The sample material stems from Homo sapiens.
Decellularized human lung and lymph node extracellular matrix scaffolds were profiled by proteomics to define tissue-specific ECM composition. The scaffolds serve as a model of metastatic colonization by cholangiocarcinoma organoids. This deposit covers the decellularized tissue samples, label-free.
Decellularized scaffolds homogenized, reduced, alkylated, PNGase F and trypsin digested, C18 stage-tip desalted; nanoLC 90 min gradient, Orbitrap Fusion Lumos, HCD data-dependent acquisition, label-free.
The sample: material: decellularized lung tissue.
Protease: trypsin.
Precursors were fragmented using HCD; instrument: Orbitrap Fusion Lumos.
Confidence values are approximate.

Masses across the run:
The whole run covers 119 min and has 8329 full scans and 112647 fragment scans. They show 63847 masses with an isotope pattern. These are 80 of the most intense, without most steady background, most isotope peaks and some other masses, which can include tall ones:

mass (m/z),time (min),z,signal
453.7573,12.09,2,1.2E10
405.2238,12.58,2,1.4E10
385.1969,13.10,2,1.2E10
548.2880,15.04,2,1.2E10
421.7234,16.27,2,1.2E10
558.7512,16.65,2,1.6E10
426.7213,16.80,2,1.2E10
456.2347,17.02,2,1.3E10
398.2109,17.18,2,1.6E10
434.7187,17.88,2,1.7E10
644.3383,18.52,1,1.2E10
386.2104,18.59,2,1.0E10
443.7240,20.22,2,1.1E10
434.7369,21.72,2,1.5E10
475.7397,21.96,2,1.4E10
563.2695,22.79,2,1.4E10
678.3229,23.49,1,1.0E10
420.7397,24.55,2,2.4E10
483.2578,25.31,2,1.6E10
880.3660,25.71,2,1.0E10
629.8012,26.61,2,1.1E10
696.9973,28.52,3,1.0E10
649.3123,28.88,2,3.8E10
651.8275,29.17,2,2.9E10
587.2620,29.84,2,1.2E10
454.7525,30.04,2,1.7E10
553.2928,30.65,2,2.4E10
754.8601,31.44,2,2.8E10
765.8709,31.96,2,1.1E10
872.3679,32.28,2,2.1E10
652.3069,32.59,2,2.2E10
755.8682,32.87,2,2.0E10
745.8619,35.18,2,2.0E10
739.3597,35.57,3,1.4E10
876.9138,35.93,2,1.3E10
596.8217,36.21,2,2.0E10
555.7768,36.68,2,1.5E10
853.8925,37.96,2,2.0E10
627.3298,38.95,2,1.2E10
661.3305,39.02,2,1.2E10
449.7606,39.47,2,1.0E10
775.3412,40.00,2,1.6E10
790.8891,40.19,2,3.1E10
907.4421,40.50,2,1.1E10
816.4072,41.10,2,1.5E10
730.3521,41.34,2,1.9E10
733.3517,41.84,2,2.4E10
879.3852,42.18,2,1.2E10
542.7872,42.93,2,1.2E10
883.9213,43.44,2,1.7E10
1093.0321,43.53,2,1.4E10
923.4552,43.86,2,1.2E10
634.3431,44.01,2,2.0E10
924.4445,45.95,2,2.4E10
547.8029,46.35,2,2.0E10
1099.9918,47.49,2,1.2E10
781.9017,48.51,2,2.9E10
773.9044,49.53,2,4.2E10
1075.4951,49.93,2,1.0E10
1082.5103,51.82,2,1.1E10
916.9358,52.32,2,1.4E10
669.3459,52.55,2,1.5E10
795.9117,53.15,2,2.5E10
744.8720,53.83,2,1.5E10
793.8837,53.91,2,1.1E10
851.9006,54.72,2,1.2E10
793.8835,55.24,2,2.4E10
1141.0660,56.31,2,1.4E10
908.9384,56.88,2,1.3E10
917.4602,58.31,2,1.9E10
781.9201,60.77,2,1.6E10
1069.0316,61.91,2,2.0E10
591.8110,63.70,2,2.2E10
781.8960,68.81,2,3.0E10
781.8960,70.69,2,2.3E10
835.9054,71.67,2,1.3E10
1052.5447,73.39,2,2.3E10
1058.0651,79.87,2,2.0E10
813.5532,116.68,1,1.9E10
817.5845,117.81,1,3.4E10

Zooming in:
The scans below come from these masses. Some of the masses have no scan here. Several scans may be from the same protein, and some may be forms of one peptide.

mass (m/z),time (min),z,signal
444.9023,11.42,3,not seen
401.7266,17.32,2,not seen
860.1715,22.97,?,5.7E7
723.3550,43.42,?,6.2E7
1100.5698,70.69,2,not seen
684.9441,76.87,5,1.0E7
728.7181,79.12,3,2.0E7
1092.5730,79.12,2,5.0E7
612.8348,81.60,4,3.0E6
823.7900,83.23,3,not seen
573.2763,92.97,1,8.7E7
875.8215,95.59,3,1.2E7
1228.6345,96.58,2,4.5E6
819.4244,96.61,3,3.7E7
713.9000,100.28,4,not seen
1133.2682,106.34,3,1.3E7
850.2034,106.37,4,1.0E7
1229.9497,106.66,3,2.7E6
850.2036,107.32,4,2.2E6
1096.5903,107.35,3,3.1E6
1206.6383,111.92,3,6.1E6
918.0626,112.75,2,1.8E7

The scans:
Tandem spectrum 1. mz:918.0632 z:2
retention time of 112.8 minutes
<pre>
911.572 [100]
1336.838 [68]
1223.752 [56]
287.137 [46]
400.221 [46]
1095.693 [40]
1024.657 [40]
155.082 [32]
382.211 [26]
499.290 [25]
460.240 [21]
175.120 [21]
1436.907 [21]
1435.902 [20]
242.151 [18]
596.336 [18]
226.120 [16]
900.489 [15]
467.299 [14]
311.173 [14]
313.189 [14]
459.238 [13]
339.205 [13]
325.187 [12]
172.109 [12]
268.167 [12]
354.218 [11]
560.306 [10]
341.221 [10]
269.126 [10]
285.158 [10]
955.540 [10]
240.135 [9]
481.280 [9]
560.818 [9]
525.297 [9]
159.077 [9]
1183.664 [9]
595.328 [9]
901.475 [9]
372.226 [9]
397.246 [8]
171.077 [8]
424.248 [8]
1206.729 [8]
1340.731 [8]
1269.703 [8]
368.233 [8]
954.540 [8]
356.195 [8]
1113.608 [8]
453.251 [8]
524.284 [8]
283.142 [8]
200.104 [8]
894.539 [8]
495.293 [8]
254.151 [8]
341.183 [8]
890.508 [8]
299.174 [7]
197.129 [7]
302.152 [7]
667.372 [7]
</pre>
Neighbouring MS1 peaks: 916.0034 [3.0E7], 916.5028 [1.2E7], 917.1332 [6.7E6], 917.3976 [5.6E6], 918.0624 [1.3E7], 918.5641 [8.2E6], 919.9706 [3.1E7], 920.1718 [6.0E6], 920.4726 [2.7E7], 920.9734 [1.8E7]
Annotation: 911.57: y8; 1336.84: y12; 1223.75: y11; 287.14: b3; 400.22: b4; 1095.69: y10; 1024.66: y9; 382.21: b4-18; 499.29: b5; 175.12: y1; 1436.91: y13 isotope; 1435.90: y13; 242.15: int QL; 313.19: int AQL; 172.11: int AQ-28; 341.22: int QLV; 269.13: b3-18; 481.28: b5-18; 159.08: b2; 372.23: a4; 397.25: int LPSV; 1206.73: y11-17; 200.10: int AQ; 894.54: y8-17
Assignment: SAQLVIQALPSVLINIR
Conf.: confident, 99%

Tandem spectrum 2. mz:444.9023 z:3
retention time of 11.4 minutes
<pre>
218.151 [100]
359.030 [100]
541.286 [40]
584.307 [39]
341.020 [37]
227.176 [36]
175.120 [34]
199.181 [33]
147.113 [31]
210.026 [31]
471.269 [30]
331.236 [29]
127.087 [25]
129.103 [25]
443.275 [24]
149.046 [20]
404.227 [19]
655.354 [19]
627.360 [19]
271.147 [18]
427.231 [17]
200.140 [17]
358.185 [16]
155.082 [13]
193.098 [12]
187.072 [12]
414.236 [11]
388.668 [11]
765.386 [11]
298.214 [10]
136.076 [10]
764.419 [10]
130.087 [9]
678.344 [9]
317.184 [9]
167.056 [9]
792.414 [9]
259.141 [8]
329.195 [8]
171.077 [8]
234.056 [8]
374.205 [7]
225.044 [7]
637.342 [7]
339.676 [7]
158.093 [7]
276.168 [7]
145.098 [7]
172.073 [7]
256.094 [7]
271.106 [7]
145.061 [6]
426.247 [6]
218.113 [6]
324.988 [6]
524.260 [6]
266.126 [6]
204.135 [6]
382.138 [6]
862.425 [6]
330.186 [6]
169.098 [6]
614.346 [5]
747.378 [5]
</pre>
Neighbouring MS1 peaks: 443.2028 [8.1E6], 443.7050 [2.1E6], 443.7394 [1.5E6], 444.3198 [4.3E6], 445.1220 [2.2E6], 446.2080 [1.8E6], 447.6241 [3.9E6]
Annotation: 541.29: y4; 175.12: y1; 471.27: b5; 443.28: a5; 404.23: y3; 655.35: b7; 627.36: a7; 358.19: b4; 764.42: a8; 678.34: y5; 792.41: b8; 259.14: y2-17; 637.34: b7-18; 339.68: y5^2+; 158.09: y1-17; 276.17: y2; 524.26: y4-17; 862.43: y7
Assignment: RGGSLPSHHQTR
Conf.: confident, 99%

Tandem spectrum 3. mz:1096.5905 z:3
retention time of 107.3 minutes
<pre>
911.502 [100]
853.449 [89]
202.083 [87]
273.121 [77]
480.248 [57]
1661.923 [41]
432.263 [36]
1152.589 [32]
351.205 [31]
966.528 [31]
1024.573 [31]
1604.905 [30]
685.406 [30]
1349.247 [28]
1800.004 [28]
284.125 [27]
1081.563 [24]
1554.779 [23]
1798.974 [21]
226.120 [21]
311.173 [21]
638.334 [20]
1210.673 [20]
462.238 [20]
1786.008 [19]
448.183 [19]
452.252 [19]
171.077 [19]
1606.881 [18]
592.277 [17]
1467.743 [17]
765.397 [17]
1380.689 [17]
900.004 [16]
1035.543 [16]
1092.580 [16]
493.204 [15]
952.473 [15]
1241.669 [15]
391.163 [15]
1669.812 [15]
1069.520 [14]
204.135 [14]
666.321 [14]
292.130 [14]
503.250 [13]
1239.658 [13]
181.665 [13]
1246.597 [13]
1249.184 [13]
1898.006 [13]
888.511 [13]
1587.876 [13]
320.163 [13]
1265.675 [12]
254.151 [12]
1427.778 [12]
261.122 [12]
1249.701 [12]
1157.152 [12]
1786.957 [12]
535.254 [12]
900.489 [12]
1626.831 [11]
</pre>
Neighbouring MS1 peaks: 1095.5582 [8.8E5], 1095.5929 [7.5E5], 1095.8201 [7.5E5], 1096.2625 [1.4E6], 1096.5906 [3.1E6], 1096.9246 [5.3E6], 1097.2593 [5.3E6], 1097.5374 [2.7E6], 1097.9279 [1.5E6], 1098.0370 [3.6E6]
Annotation: 911.50: y8; 202.08: b2; 273.12: b3; 480.25: int PEGPV; 1661.92: y16; 432.26: y3; 1024.57: y9; 1604.91: y15; 685.41: y6; 284.13: int PEG; 1798.97: y17; 1210.67: y11; 592.28: b6; 900.00: y17^2+; 493.20: b5; 292.13: int AYG; 1249.18: y24^2+; 1587.88: y15-17; 320.16: int YGV; 254.15: int GPV; 1626.83: b16
Assignment: SNAYGVAQSVVNLSVHGPPTVSVLPEGPVWVK
Conf.: probable, 90%

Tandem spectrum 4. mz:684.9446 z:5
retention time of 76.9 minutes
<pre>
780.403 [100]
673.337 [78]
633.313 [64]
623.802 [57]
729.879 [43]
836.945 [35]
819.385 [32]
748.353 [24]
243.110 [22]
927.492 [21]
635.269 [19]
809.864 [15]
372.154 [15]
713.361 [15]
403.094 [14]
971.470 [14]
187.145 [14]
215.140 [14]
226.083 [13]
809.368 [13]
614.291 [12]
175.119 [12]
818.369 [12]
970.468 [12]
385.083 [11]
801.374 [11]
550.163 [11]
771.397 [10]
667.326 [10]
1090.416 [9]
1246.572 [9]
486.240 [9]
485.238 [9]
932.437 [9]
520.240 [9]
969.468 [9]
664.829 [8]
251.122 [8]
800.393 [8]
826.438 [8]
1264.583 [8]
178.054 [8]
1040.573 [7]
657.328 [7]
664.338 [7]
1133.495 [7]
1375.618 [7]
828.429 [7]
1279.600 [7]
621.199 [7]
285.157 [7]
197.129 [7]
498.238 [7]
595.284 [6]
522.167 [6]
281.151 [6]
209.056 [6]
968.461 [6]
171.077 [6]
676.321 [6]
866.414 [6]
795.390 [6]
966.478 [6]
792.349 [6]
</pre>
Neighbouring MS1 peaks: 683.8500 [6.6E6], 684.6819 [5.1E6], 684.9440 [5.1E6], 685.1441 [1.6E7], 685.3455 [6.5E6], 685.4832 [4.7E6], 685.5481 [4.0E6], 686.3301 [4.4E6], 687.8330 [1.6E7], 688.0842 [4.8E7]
Annotation: 780.40: y14^2+; 673.34: y12^2+; 633.31: y5; 623.80: y11^2+; 729.88: y13^2+; 836.95: y15^2+; 243.11: b2; 809.86: b15-18^2+ isotope; 372.15: b3; 187.15: int IT-28; 215.14: int IT; 226.08: b2-17; 809.37: b15-18^2+; 175.12: y1; 818.37: b15^2+; 771.40: y14-18^2+; 485.24: b4; 664.83: y12-17^2+; 664.34: y12-18^2+; 828.43: y15-17^2+; 1279.60: b11; 197.13: int IT-18
Assignment: NQELEDNVHISPN(+0.98)GSIITIVGTRPSN(+0.98)HGTYR
Conf.: likely, 75%

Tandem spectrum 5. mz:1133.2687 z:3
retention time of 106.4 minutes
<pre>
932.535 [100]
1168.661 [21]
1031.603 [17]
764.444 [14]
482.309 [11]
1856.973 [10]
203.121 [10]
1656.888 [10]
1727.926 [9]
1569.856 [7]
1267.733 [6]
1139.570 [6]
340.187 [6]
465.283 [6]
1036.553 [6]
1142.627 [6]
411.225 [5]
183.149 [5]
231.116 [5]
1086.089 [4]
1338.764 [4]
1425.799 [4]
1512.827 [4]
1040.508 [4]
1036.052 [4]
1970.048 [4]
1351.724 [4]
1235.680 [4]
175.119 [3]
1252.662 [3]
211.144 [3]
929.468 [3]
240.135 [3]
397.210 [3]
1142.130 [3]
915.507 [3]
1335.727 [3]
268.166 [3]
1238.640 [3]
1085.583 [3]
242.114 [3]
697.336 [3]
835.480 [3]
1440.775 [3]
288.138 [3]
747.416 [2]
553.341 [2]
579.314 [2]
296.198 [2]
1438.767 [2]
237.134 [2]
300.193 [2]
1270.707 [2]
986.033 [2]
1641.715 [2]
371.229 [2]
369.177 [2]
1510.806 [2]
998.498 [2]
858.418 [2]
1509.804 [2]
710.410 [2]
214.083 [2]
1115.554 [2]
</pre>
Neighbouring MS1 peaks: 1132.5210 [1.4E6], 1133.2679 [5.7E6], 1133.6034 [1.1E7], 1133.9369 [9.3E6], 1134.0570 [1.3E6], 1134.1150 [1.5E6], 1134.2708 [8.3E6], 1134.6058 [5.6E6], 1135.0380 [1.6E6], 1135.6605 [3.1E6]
Annotation: 932.54: y10; 1168.66: y12; 1031.60: y11; 764.44: y8; 482.31: y4; 1856.97: y20; 203.12: a2; 1656.89: y18; 1727.93: y19; 1569.86: y17; 1267.73: y13; 340.19: int PLE; 465.28: y4-17; 1036.55: y22^2+ isotope; 1142.63: y24^2+ isotope; 411.23: int PLEA; 183.15: int PL-28; 231.12: b2; 1086.09: y23^2+ isotope; 1338.76: y14; 1425.80: y15; 1512.83: y16; 1036.05: y22^2+; 1970.05: y21; 175.12: y1; 211.14: int PL; 397.21: int GPLE; 1142.13: y24^2+; 915.51: y10-17; 268.17: int GPL; 1085.58: y23^2+; 242.11: int SGP; 835.48: y9; 288.14: b3; 747.42: y8-17; 553.34: y5; 237.13: int VH; 300.19: int SVL; 1270.71: y27^2+; 371.23: int ASVL; 1115.55: b12
Assignment: VMGSSGPLEASVLVTIEASGSSAVHVPAPGGAPPIR
Conf.: confident, 99%

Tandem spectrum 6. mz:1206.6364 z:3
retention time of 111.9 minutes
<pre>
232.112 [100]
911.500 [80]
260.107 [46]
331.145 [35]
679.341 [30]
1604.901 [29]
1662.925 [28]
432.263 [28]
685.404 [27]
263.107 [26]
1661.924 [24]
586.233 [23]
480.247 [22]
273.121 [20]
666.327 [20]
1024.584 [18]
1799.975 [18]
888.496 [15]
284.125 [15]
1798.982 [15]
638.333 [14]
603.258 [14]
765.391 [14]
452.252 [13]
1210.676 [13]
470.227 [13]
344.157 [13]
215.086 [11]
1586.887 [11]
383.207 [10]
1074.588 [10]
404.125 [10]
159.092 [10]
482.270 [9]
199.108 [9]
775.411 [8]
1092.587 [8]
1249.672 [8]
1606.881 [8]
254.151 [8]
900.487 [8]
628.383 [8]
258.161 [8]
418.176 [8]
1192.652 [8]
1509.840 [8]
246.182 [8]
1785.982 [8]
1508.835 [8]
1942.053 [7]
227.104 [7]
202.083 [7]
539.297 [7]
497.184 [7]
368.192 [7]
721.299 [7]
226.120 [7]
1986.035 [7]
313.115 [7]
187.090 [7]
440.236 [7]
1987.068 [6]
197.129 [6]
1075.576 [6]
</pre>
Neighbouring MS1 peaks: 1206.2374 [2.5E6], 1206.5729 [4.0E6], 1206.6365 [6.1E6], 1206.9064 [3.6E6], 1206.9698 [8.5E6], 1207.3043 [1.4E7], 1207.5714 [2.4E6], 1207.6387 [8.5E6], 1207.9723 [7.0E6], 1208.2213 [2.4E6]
Compared with scan 3, this peptide measures about 330.14 Da heavier. The peaks in common include that scan's y3, y6, y8, y9, y11, y15, y16 and y17. Shifted by that mass: scan 3's b3 to 603.26 (b6 here).
Annotation: 232.11: a2; 911.50: y8; 260.11: b2; 331.15: b3; 1604.90: y15; 1662.93: y16 isotope; 432.26: y3; 685.40: y6; 1661.92: y16; 586.23: b6-17; 480.25: int PEGPV; 273.12: int ASN; 666.33: int PEGPVW; 1024.58: y9; 1799.98: y17 isotope; 284.13: int PEG; 1798.98: y17; 603.26: b6; 1210.68: y11; 344.16: int ASNA; 1586.89: y15-18; 383.21: int PVW; 159.09: W immonium; 199.11: int PT; 254.15: int GPV; 628.38: y5; 418.18: b4; 246.18: y2; 227.10: int PE; 202.08: int SN; 197.13: int PV
Assignment: C(+57.02)VASNAYGVAQSVVNLSVHGPPTVSVLPEGPVWVK
Conf.: probable, 90%

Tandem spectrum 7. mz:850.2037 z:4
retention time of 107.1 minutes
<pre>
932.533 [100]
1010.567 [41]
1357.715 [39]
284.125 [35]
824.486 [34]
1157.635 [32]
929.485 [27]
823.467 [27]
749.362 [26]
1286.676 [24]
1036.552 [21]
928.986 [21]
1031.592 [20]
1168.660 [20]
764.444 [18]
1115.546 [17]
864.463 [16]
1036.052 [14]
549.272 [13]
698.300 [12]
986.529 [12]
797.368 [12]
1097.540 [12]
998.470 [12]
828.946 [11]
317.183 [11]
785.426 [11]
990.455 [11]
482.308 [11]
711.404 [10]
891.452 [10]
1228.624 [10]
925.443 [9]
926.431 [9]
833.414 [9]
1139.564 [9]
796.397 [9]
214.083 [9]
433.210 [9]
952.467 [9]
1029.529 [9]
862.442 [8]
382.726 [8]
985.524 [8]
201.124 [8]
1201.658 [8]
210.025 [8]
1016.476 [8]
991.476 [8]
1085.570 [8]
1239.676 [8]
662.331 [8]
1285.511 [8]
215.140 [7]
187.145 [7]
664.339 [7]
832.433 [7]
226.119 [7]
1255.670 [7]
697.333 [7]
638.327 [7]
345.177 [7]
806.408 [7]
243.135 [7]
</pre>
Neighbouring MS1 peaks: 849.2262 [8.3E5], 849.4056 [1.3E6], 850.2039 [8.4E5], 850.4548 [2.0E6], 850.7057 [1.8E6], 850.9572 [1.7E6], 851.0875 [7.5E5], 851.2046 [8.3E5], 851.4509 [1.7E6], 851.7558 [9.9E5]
The same neutral mass as scan 5, in a different charge state. Shared peaks include that scan's b12, y4, y8, y10, y11, y12, y22^2+ and y23^2+.
Annotation: 932.53: y10; 929.49: y20^2+ isotope; 1036.55: y22^2+ isotope; 928.99: y20^2+; 1031.59: y11; 1168.66: y12; 764.44: y8; 1115.55: b12; 864.46: y19^2+; 1036.05: y22^2+; 1097.54: b12-18; 998.47: b11-18; 828.95: y18^2+; 785.43: y17^2+; 482.31: y4; 1228.62: b13; 382.73: y8^2+; 985.52: y21^2+; 1016.48: b11; 1085.57: y23^2+; 226.12: int APG; 345.18: int SSAV
Assignment: VMGSSGPLEASVLVTIEASGSSAVHVPAPGGAPPIR
Conf.: probable, 90%

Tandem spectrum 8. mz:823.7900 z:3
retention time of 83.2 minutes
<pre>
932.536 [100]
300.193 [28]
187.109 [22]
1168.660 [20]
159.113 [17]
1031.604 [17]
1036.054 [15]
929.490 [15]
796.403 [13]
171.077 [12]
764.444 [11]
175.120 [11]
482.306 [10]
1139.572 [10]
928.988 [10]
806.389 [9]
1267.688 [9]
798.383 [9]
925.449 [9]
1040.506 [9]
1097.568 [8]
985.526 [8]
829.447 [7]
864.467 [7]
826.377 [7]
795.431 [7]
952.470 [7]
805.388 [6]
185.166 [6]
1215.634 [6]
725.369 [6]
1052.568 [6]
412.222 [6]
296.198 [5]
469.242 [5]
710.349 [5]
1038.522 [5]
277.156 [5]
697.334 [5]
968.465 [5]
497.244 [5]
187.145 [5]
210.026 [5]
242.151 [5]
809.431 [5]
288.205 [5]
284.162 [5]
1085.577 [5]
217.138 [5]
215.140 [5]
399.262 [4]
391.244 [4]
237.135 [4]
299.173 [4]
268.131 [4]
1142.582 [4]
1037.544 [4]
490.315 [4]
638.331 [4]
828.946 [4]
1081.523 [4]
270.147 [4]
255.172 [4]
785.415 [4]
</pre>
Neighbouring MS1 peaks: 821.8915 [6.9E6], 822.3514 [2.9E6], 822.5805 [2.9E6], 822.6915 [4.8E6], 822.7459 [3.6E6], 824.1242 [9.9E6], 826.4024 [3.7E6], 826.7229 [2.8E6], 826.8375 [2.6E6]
Relative to scan 5, this peptide measures about 928.44 Da lighter. Recurring here: scan 5's y1, y4, y8, y10, y11, y12 and y22^2+.
Annotation: 932.54: y10; 300.19: b3; 187.11: b2; 1168.66: y12; 159.11: a2; 1031.60: y11; 1036.05: y22^2+; 929.49: y20^2+ isotope; 764.44: y8; 175.12: y1; 482.31: y4; 928.99: y20^2+; 985.53: y21^2+; 829.45: y18^2+ isotope; 864.47: y19^2+; 187.15: int TI-28; 288.21: y2; 215.14: int TI; 399.26: b4; 237.14: int VH; 828.95: y18^2+
Assignment: SVLVTIEASGSSAVHVPAPGGAPPIR
Conf.: confident, 99%

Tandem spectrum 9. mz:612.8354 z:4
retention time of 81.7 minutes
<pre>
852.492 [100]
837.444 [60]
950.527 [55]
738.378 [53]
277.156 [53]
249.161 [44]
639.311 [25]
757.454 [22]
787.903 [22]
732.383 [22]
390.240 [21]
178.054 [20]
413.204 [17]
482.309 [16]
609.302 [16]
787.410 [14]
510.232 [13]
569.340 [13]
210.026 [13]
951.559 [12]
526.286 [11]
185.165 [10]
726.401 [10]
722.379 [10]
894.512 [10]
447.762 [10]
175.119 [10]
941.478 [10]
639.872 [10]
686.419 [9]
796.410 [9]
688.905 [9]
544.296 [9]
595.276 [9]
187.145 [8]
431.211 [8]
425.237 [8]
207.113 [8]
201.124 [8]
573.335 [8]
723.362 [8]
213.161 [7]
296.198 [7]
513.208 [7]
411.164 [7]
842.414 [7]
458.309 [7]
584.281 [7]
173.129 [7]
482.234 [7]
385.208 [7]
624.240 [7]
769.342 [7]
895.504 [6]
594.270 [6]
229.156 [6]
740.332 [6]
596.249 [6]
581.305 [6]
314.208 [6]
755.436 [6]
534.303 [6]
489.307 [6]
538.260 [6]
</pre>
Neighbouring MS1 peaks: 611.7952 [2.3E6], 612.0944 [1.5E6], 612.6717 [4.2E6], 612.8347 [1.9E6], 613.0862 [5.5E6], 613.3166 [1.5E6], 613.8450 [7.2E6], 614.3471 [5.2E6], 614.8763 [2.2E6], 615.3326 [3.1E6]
Annotation: 852.49: y8; 787.90: y16-17^2+; 732.38: y15^2+; 413.20: b4-18; 482.31: y4; 787.41: y16-18^2+; 569.34: y5; 951.56: y9; 526.29: b5-18; 726.40: b7-18; 175.12: y1; 796.41: y16^2+; 544.30: b5; 431.21: b4; 296.20: int SLI-18; 314.21: int SLI; 755.44: y7
Assignment: ETSLIVTIQGSGSSHVPSVSPPIR
Conf.: probable, 90%

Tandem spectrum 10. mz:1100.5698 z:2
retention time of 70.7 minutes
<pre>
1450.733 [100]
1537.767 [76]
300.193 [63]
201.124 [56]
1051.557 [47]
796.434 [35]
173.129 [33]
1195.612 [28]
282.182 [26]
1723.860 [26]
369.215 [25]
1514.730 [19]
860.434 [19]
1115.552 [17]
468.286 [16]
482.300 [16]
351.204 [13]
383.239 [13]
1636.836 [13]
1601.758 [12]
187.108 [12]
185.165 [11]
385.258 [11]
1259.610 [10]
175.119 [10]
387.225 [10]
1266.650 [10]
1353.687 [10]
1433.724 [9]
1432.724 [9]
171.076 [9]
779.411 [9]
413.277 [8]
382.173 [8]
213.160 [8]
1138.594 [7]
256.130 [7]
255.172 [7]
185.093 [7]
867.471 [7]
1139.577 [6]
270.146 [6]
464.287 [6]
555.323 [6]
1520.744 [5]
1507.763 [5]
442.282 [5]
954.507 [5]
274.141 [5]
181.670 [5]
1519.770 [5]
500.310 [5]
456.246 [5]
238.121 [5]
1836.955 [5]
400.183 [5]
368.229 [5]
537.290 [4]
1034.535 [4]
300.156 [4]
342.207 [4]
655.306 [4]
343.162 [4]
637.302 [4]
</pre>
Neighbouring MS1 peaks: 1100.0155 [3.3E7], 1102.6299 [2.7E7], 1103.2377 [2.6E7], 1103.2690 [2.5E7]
Annotation: 300.19: b3; 201.12: b2; 173.13: a2; 282.18: b3-18; 1514.73: y16; 860.43: y8; 1115.55: y11; 482.30: b5-18; 1601.76: y17; 385.26: y3; 1259.61: y13; 175.12: y1; 387.23: int ISVS; 413.28: b4; 256.13: int PSA; 274.14: int SVS; 500.31: b5; 238.12: int PSA-18; 400.18: int PSAGS; 368.23: y3-17; 343.16: int SPSA
Assignment: SIVISVSPSAGSPSAP(+15.99)GSSMPIR
Conf.: probable, 85%
Alternative assignments: SIVISVSPSAGSPSAPGSSM(+15.99)PIR [unlikely, 10%]

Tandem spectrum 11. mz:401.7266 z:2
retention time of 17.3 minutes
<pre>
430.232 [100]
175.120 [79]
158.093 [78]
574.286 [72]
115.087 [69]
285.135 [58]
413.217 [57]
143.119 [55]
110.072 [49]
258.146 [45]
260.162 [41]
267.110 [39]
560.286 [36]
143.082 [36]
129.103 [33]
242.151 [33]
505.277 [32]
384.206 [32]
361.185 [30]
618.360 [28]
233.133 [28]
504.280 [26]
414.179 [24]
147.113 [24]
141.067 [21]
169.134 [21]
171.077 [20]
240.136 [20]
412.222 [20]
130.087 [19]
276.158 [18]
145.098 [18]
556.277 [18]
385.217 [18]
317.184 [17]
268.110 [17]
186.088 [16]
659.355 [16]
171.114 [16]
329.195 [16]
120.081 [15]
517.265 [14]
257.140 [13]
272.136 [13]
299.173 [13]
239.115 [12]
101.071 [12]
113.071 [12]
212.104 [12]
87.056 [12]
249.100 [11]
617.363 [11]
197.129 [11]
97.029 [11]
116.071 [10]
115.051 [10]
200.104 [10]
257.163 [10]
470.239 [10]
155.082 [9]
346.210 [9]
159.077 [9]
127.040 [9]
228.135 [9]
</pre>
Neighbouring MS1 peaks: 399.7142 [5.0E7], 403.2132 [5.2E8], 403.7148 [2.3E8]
Annotation: 430.23: y4-17; 158.09: a2; 258.15: y2-17; 129.10: y1-18; 242.15: int ALG; 504.28: y5; 147.11: y1; 130.09: y1-17; 186.09: b2; 299.17: b3; 101.07: Q immonium; 87.06: a1; 617.36: y6; 257.16: y2-18; 346.21: y3
Assignment: NALGTAQK
Conf.: probable, 95%

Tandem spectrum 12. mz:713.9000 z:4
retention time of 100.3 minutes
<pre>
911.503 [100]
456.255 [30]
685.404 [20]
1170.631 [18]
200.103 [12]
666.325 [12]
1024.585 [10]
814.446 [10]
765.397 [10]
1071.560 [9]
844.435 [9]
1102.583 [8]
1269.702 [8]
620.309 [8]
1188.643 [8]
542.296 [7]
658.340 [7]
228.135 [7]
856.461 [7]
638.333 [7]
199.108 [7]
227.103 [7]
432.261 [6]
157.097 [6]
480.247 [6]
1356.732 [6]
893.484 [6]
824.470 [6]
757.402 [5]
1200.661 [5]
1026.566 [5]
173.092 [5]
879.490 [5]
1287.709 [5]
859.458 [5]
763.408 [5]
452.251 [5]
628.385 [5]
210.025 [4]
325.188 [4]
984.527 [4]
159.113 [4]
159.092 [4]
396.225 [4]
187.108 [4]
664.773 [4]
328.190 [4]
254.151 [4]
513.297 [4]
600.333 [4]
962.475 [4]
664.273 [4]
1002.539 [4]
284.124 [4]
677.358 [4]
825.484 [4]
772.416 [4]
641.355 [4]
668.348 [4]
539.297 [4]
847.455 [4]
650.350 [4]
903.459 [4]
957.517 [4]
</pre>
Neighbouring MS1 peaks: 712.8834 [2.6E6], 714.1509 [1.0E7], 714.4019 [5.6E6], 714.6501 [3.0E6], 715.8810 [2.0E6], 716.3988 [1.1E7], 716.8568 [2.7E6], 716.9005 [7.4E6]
Relative to scan 3, this peptide measures about 435.18 Da lighter. Recurring here: scan 3's y3, y6, y8 and y9. Shifted by that mass: scan 3's b6 to 157.10 (b2 here).
Annotation: 911.50: y8; 456.26: y8^2+; 685.40: y6; 200.10: int AQ; 666.33: int PEGPVW; 1024.59: y9; 814.45: y7; 542.30: b6; 228.14: b3; 856.46: b18-18^2+; 199.11: int PT; 227.10: int PE; 432.26: y3; 157.10: b2; 480.25: int PEGPV; 893.48: y8-18; 763.41: b16-18^2+; 628.39: y5; 984.53: y19-17^2+; 159.11: int SV-28; 159.09: W immonium; 187.11: int SV; 254.15: int GPV; 600.33: y17^3+; 284.12: int PEG; 772.42: b16^2+
Assignment: GVAQSVVNLSVHGPPTVSVLPEGPVWVK
Conf.: probable, 90%

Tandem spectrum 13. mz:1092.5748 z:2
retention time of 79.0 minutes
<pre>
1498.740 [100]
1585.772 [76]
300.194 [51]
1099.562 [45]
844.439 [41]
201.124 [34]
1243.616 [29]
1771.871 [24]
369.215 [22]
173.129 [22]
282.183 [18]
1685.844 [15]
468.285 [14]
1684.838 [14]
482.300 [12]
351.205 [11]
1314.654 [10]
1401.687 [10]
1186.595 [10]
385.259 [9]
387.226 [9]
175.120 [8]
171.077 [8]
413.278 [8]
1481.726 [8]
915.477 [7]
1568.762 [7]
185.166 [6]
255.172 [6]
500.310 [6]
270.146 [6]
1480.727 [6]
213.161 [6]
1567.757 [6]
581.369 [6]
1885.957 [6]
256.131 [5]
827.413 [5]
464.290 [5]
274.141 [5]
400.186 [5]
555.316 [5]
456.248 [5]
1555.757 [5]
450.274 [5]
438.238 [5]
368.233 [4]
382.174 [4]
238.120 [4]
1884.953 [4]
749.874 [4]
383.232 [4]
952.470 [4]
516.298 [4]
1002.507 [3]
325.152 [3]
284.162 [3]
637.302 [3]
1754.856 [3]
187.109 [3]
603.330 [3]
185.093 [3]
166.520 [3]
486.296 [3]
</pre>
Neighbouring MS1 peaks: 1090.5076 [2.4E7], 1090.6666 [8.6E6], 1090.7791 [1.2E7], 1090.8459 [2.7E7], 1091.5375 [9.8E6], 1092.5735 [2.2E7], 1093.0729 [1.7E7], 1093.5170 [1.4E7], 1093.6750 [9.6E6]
Against scan 10, this peptide measures about 15.99 Da lighter. Recurring here: scan 10's b2, b3, b4, b5, y1 and y3. Moved by the same mass: scan 10's y8 to 844.44, y11 to 1099.56, y13 to 1243.62, y16 to 1498.74, y17 to 1585.77.
Annotation: 1498.74: y16; 1585.77: y17; 300.19: b3; 1099.56: y11; 844.44: y8; 201.12: b2; 1243.62: y13; 1771.87: y19; 173.13: a2; 282.18: b3-18; 1685.84: y18 isotope; 1684.84: y18; 482.30: b5-18; 1314.65: y14; 1401.69: y15; 1186.60: y12; 385.26: y3; 387.23: int ISVS; 175.12: y1; 413.28: b4; 1481.73: y16-18 isotope; 915.48: y9; 1568.76: y17-18 isotope; 185.17: int IV-28; 500.31: b5; 1480.73: y16-18; 213.16: int IV; 1567.76: y17-18; 581.37: b6-18; 1885.96: y20 isotope; 256.13: int PSA; 827.41: y8-17; 274.14: int SVS; 400.19: int PSAGS; 368.23: y3-17; 238.12: int PSA-18; 1884.95: y20; 749.87: y16^2+; 516.30: y4; 1002.51: y10; 284.16: int VSP; 1754.86: y19-17; 187.11: int SV; 603.33: y5; 185.09: int SP
Assignment: SIVISVSPSAGSPSAPGSSMPIR
Conf.: confident, 99%

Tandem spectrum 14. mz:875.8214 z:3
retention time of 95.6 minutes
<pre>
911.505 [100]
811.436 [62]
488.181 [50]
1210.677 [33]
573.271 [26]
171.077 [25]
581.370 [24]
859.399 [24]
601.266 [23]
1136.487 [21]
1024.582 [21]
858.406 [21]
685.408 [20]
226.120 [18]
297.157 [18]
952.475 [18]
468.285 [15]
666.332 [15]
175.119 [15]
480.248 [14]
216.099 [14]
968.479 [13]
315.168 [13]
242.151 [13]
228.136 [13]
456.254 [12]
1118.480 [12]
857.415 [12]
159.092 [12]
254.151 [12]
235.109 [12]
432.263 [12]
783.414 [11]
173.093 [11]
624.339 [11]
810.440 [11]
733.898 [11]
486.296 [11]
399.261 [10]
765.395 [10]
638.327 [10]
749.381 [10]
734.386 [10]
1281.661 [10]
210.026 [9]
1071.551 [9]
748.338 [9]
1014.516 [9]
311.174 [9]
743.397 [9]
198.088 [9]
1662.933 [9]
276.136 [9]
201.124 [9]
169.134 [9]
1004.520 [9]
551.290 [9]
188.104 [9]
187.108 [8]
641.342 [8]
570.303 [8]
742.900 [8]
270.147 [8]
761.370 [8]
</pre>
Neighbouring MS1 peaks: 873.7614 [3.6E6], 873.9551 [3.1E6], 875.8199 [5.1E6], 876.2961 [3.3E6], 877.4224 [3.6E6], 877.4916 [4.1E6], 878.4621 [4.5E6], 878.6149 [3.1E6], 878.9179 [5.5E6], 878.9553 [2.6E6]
Relative to scan 12, the neutral mass is about 227.13 Da lighter. Recurring here: scan 12's y3, y6, y8, y8^2+ and y9. Shifted by that mass: scan 12's b6 to 315.17 (b3 here).
Annotation: 911.51: y8; 1210.68: y11; 1024.58: y9; 685.41: y6; 297.16: b3-18; 666.33: int PEGPVW; 480.25: int PEGPV; 216.10: b2; 315.17: b3; 456.25: y8^2+; 159.09: W immonium; 254.15: int GPV; 432.26: y3; 624.34: b6-17; 810.44: b8-17; 399.26: int VSVL; 743.40: b15-17^2+; 198.09: b2-18; 1004.52: b10-17; 551.29: b11-17^2+; 188.10: a2; 742.90: b15-18^2+
Assignment: QSVVNLSVHGPPTVSVLPEGPVWVK
Conf.: probable, 90%

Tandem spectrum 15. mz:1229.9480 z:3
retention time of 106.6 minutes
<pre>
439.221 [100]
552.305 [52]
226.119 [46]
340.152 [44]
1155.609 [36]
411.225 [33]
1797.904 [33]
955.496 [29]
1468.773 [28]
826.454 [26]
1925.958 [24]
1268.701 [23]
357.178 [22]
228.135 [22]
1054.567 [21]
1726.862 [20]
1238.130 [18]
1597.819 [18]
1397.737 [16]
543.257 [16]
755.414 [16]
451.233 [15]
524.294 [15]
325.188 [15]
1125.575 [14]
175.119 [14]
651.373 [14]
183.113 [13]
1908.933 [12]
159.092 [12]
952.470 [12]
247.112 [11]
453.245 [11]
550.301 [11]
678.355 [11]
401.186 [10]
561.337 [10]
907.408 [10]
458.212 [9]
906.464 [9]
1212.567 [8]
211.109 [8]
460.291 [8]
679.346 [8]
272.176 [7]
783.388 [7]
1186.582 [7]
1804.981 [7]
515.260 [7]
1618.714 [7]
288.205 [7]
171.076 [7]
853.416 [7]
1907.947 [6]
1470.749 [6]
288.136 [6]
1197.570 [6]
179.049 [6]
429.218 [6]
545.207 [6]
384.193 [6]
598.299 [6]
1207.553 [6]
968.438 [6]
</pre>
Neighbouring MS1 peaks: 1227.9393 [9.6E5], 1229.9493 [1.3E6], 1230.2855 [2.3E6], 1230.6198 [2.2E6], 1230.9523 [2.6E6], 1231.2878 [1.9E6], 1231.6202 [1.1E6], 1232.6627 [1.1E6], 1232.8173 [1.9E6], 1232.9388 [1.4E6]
Annotation: 439.22: b4; 552.31: b5; 226.12: int PQ; 340.15: b3; 1155.61: y11; 411.23: a4; 1797.90: y17; 955.50: y9; 1468.77: y14; 826.45: y8; 1925.96: y18; 1268.70: y12; 357.18: int VEAG; 228.14: int QV; 1054.57: y10; 1726.86: y16; 1238.13: y24^2+; 1597.82: y15; 1397.74: y13; 755.41: y7; 451.23: int PGAPQ; 325.19: int PQV; 1125.58: y21^2+; 175.12: y1; 651.37: b6; 183.11: a2; 1908.93: y18-17; 453.25: int PQVQ; 550.30: int PGAPQV; 561.34: y5; 906.46: b9-18; 211.11: b2; 460.29: y4; 288.21: y2; 1907.95: y18-18
Assignment: (-17.03)-QVEVIVDTGAM(+15.99)APGAPQVQAEEAELTVEAGHTATLR
Conf.: confident, 99%

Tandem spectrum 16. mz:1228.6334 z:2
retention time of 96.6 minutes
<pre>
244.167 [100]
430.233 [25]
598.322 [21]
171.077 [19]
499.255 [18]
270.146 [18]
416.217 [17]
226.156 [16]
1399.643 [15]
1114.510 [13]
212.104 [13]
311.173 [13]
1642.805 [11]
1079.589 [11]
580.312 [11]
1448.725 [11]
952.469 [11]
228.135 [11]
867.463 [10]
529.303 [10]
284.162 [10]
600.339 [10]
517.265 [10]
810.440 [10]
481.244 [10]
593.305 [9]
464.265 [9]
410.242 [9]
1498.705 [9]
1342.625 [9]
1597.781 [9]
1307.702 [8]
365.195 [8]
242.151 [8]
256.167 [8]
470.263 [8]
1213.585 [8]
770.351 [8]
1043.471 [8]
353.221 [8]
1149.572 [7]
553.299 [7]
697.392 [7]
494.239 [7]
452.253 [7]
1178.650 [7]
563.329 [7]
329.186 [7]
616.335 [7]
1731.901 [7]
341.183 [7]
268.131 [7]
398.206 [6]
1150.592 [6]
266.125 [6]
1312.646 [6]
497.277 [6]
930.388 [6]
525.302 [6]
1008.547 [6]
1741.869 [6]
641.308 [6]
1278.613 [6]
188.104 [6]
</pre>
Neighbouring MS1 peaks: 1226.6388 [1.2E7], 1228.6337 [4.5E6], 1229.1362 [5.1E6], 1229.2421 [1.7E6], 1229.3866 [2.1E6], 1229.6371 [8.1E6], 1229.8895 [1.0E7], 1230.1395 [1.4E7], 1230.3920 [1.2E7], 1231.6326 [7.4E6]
Annotation: 244.17: y2; 598.32: b6-18; 171.08: b2-18; 499.26: b5-18; 270.15: b3-18; 416.22: b4; 226.16: y2-18; 311.17: int VQT-18; 1642.81: y15; 1079.59: b11; 1448.73: y13; 228.14: int VQ; 529.30: y5; 600.34: y6; 517.27: b5; 1307.70: b13; 365.20: int VGHA; 242.15: int ALG; 256.17: int VVG; 1149.57: y10; 697.39: b7-18; 1178.65: b12; 329.19: int VQT; 616.34: b6; 341.18: y3-18; 398.21: b4-18; 266.13: int GHA; 1008.55: b10; 1741.87: y16; 1278.61: y11
Assignment: TSVQTVVVGHAVEFEC(+57.02)LALGDPK
Conf.: confident, 99%

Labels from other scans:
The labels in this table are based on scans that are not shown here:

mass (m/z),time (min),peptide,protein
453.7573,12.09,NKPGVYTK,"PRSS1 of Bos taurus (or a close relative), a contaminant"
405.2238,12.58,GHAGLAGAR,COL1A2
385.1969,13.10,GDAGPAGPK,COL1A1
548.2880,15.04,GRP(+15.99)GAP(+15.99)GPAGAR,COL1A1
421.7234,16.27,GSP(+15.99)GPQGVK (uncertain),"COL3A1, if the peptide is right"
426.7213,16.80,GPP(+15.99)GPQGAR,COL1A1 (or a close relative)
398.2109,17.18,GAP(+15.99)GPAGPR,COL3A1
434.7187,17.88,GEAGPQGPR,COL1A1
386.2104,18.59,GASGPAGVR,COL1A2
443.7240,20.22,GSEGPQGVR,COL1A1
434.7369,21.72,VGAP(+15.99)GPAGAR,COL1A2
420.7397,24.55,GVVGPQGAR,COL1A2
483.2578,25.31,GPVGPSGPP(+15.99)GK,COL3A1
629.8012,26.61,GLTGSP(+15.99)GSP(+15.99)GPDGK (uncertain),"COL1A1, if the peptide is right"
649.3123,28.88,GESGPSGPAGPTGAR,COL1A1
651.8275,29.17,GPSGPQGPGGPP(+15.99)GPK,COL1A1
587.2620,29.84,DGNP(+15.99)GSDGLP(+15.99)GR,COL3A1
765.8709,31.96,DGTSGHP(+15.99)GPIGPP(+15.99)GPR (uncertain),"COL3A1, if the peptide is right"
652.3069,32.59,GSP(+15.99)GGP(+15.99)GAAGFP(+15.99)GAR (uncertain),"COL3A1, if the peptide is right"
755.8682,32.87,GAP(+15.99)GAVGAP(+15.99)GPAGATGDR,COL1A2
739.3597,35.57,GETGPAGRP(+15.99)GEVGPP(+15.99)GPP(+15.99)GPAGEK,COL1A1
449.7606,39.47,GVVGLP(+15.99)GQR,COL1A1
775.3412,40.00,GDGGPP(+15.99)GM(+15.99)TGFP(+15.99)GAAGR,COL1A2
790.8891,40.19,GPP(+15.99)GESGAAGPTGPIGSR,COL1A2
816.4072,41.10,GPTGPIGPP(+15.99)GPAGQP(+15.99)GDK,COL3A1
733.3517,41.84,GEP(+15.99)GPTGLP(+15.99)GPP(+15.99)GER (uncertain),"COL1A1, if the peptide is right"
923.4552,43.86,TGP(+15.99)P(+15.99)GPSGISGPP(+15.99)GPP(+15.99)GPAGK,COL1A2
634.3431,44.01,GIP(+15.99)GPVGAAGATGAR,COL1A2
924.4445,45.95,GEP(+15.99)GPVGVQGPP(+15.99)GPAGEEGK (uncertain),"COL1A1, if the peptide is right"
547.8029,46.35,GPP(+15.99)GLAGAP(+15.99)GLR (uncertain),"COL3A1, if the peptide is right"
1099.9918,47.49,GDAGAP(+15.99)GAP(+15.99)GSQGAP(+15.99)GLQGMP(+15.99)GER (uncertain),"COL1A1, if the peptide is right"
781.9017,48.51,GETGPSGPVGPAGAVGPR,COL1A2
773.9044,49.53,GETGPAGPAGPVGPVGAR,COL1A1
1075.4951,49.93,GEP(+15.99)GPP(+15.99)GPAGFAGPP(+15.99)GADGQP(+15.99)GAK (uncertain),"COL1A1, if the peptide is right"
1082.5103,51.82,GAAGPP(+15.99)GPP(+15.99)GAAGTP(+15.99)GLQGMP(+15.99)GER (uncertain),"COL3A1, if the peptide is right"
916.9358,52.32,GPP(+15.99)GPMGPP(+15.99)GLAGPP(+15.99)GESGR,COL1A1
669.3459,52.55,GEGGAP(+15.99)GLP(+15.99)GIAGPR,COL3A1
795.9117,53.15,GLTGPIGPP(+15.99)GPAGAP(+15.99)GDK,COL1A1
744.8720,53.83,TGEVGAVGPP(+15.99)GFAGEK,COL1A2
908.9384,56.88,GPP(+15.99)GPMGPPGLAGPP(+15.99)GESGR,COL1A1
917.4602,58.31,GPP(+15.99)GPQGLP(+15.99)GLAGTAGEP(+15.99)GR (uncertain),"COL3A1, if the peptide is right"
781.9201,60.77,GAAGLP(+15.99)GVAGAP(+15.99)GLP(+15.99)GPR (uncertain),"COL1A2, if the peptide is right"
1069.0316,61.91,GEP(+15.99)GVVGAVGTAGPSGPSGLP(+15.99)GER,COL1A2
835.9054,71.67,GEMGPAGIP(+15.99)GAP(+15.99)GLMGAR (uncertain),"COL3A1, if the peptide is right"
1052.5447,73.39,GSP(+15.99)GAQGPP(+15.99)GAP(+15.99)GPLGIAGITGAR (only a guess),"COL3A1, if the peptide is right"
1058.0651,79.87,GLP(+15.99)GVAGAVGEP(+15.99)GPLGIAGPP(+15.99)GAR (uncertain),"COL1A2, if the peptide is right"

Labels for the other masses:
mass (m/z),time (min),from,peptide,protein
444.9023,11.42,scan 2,RGGSLPSHHQTR,HSPG2
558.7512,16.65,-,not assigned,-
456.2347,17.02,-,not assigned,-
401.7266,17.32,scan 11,NALGTAQK,HSPG2
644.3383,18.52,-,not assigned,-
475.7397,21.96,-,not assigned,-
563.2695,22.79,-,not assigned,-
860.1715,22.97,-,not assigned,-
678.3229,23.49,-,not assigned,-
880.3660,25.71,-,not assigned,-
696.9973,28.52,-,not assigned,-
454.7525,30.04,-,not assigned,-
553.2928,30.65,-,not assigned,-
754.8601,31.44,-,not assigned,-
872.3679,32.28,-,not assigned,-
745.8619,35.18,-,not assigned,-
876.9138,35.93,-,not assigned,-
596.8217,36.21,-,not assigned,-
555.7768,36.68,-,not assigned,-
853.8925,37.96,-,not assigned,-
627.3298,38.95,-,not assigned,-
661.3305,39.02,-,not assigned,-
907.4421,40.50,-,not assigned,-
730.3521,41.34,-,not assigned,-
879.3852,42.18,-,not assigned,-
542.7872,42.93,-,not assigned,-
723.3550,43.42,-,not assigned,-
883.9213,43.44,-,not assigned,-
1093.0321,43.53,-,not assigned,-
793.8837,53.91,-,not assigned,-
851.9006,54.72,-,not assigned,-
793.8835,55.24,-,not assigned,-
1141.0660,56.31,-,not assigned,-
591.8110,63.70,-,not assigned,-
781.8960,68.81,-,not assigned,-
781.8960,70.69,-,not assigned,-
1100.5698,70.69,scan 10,SIVISVSPSAGSPSAP(+15.99)GSSMPIR (site uncertain),HSPG2
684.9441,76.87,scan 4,NQELEDNVHISPN(+0.98)GSIITIVGTRPSN(+0.98)HGTYR (uncertain),"HSPG2, if the peptide is right"
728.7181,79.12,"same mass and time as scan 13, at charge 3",SIVISVSPSAGSPSAPGSSMPIR,HSPG2
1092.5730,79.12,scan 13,SIVISVSPSAGSPSAPGSSMPIR,HSPG2
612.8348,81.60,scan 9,ETSLIVTIQGSGSSHVPSVSPPIR,HSPG2
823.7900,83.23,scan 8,SVLVTIEASGSSAVHVPAPGGAPPIR,HSPG2
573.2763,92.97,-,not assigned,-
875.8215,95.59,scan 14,QSVVNLSVHGPPTVSVLPEGPVWVK,HSPG2
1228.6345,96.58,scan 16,TSVQTVVVGHAVEFEC(+57.02)LALGDPK,HSPG2
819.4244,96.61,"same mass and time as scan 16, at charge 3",TSVQTVVVGHAVEFEC(+57.02)LALGDPK,HSPG2
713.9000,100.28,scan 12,GVAQSVVNLSVHGPPTVSVLPEGPVWVK,HSPG2
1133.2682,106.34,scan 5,VMGSSGPLEASVLVTIEASGSSAVHVPAPGGAPPIR,HSPG2
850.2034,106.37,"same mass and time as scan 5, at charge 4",VMGSSGPLEASVLVTIEASGSSAVHVPAPGGAPPIR,HSPG2
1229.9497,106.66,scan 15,(-17.03)-QVEVIVDTGAM(+15.99)APGAPQVQAEEAELTVEAGHTATLR,HSPG2
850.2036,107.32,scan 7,VMGSSGPLEASVLVTIEASGSSAVHVPAPGGAPPIR,HSPG2
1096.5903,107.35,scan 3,SNAYGVAQSVVNLSVHGPPTVSVLPEGPVWVK,HSPG2
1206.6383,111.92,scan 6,C(+57.02)VASNAYGVAQSVVNLSVHGPPTVSVLPEGPVWVK,HSPG2
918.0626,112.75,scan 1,SAQLVIQALPSVLINIR,HSPG2
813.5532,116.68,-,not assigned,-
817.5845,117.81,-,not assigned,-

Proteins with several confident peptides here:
- Scans 1, 2, 3, 5, 6, 7, 8, 9, 10, 11, 12, 13, 14, 15 and 16: 13 peptides of Basement membrane-specific heparan sulfate proteoglycan core protein (HSPG2, P98160). These scans cover residues 2610-2633, 2708-2730, 2763-2774, 2795-2830, 3091-3125, 3189-3232 and 3478-3517 of its 4391 residues. Scan 4 may belong here too.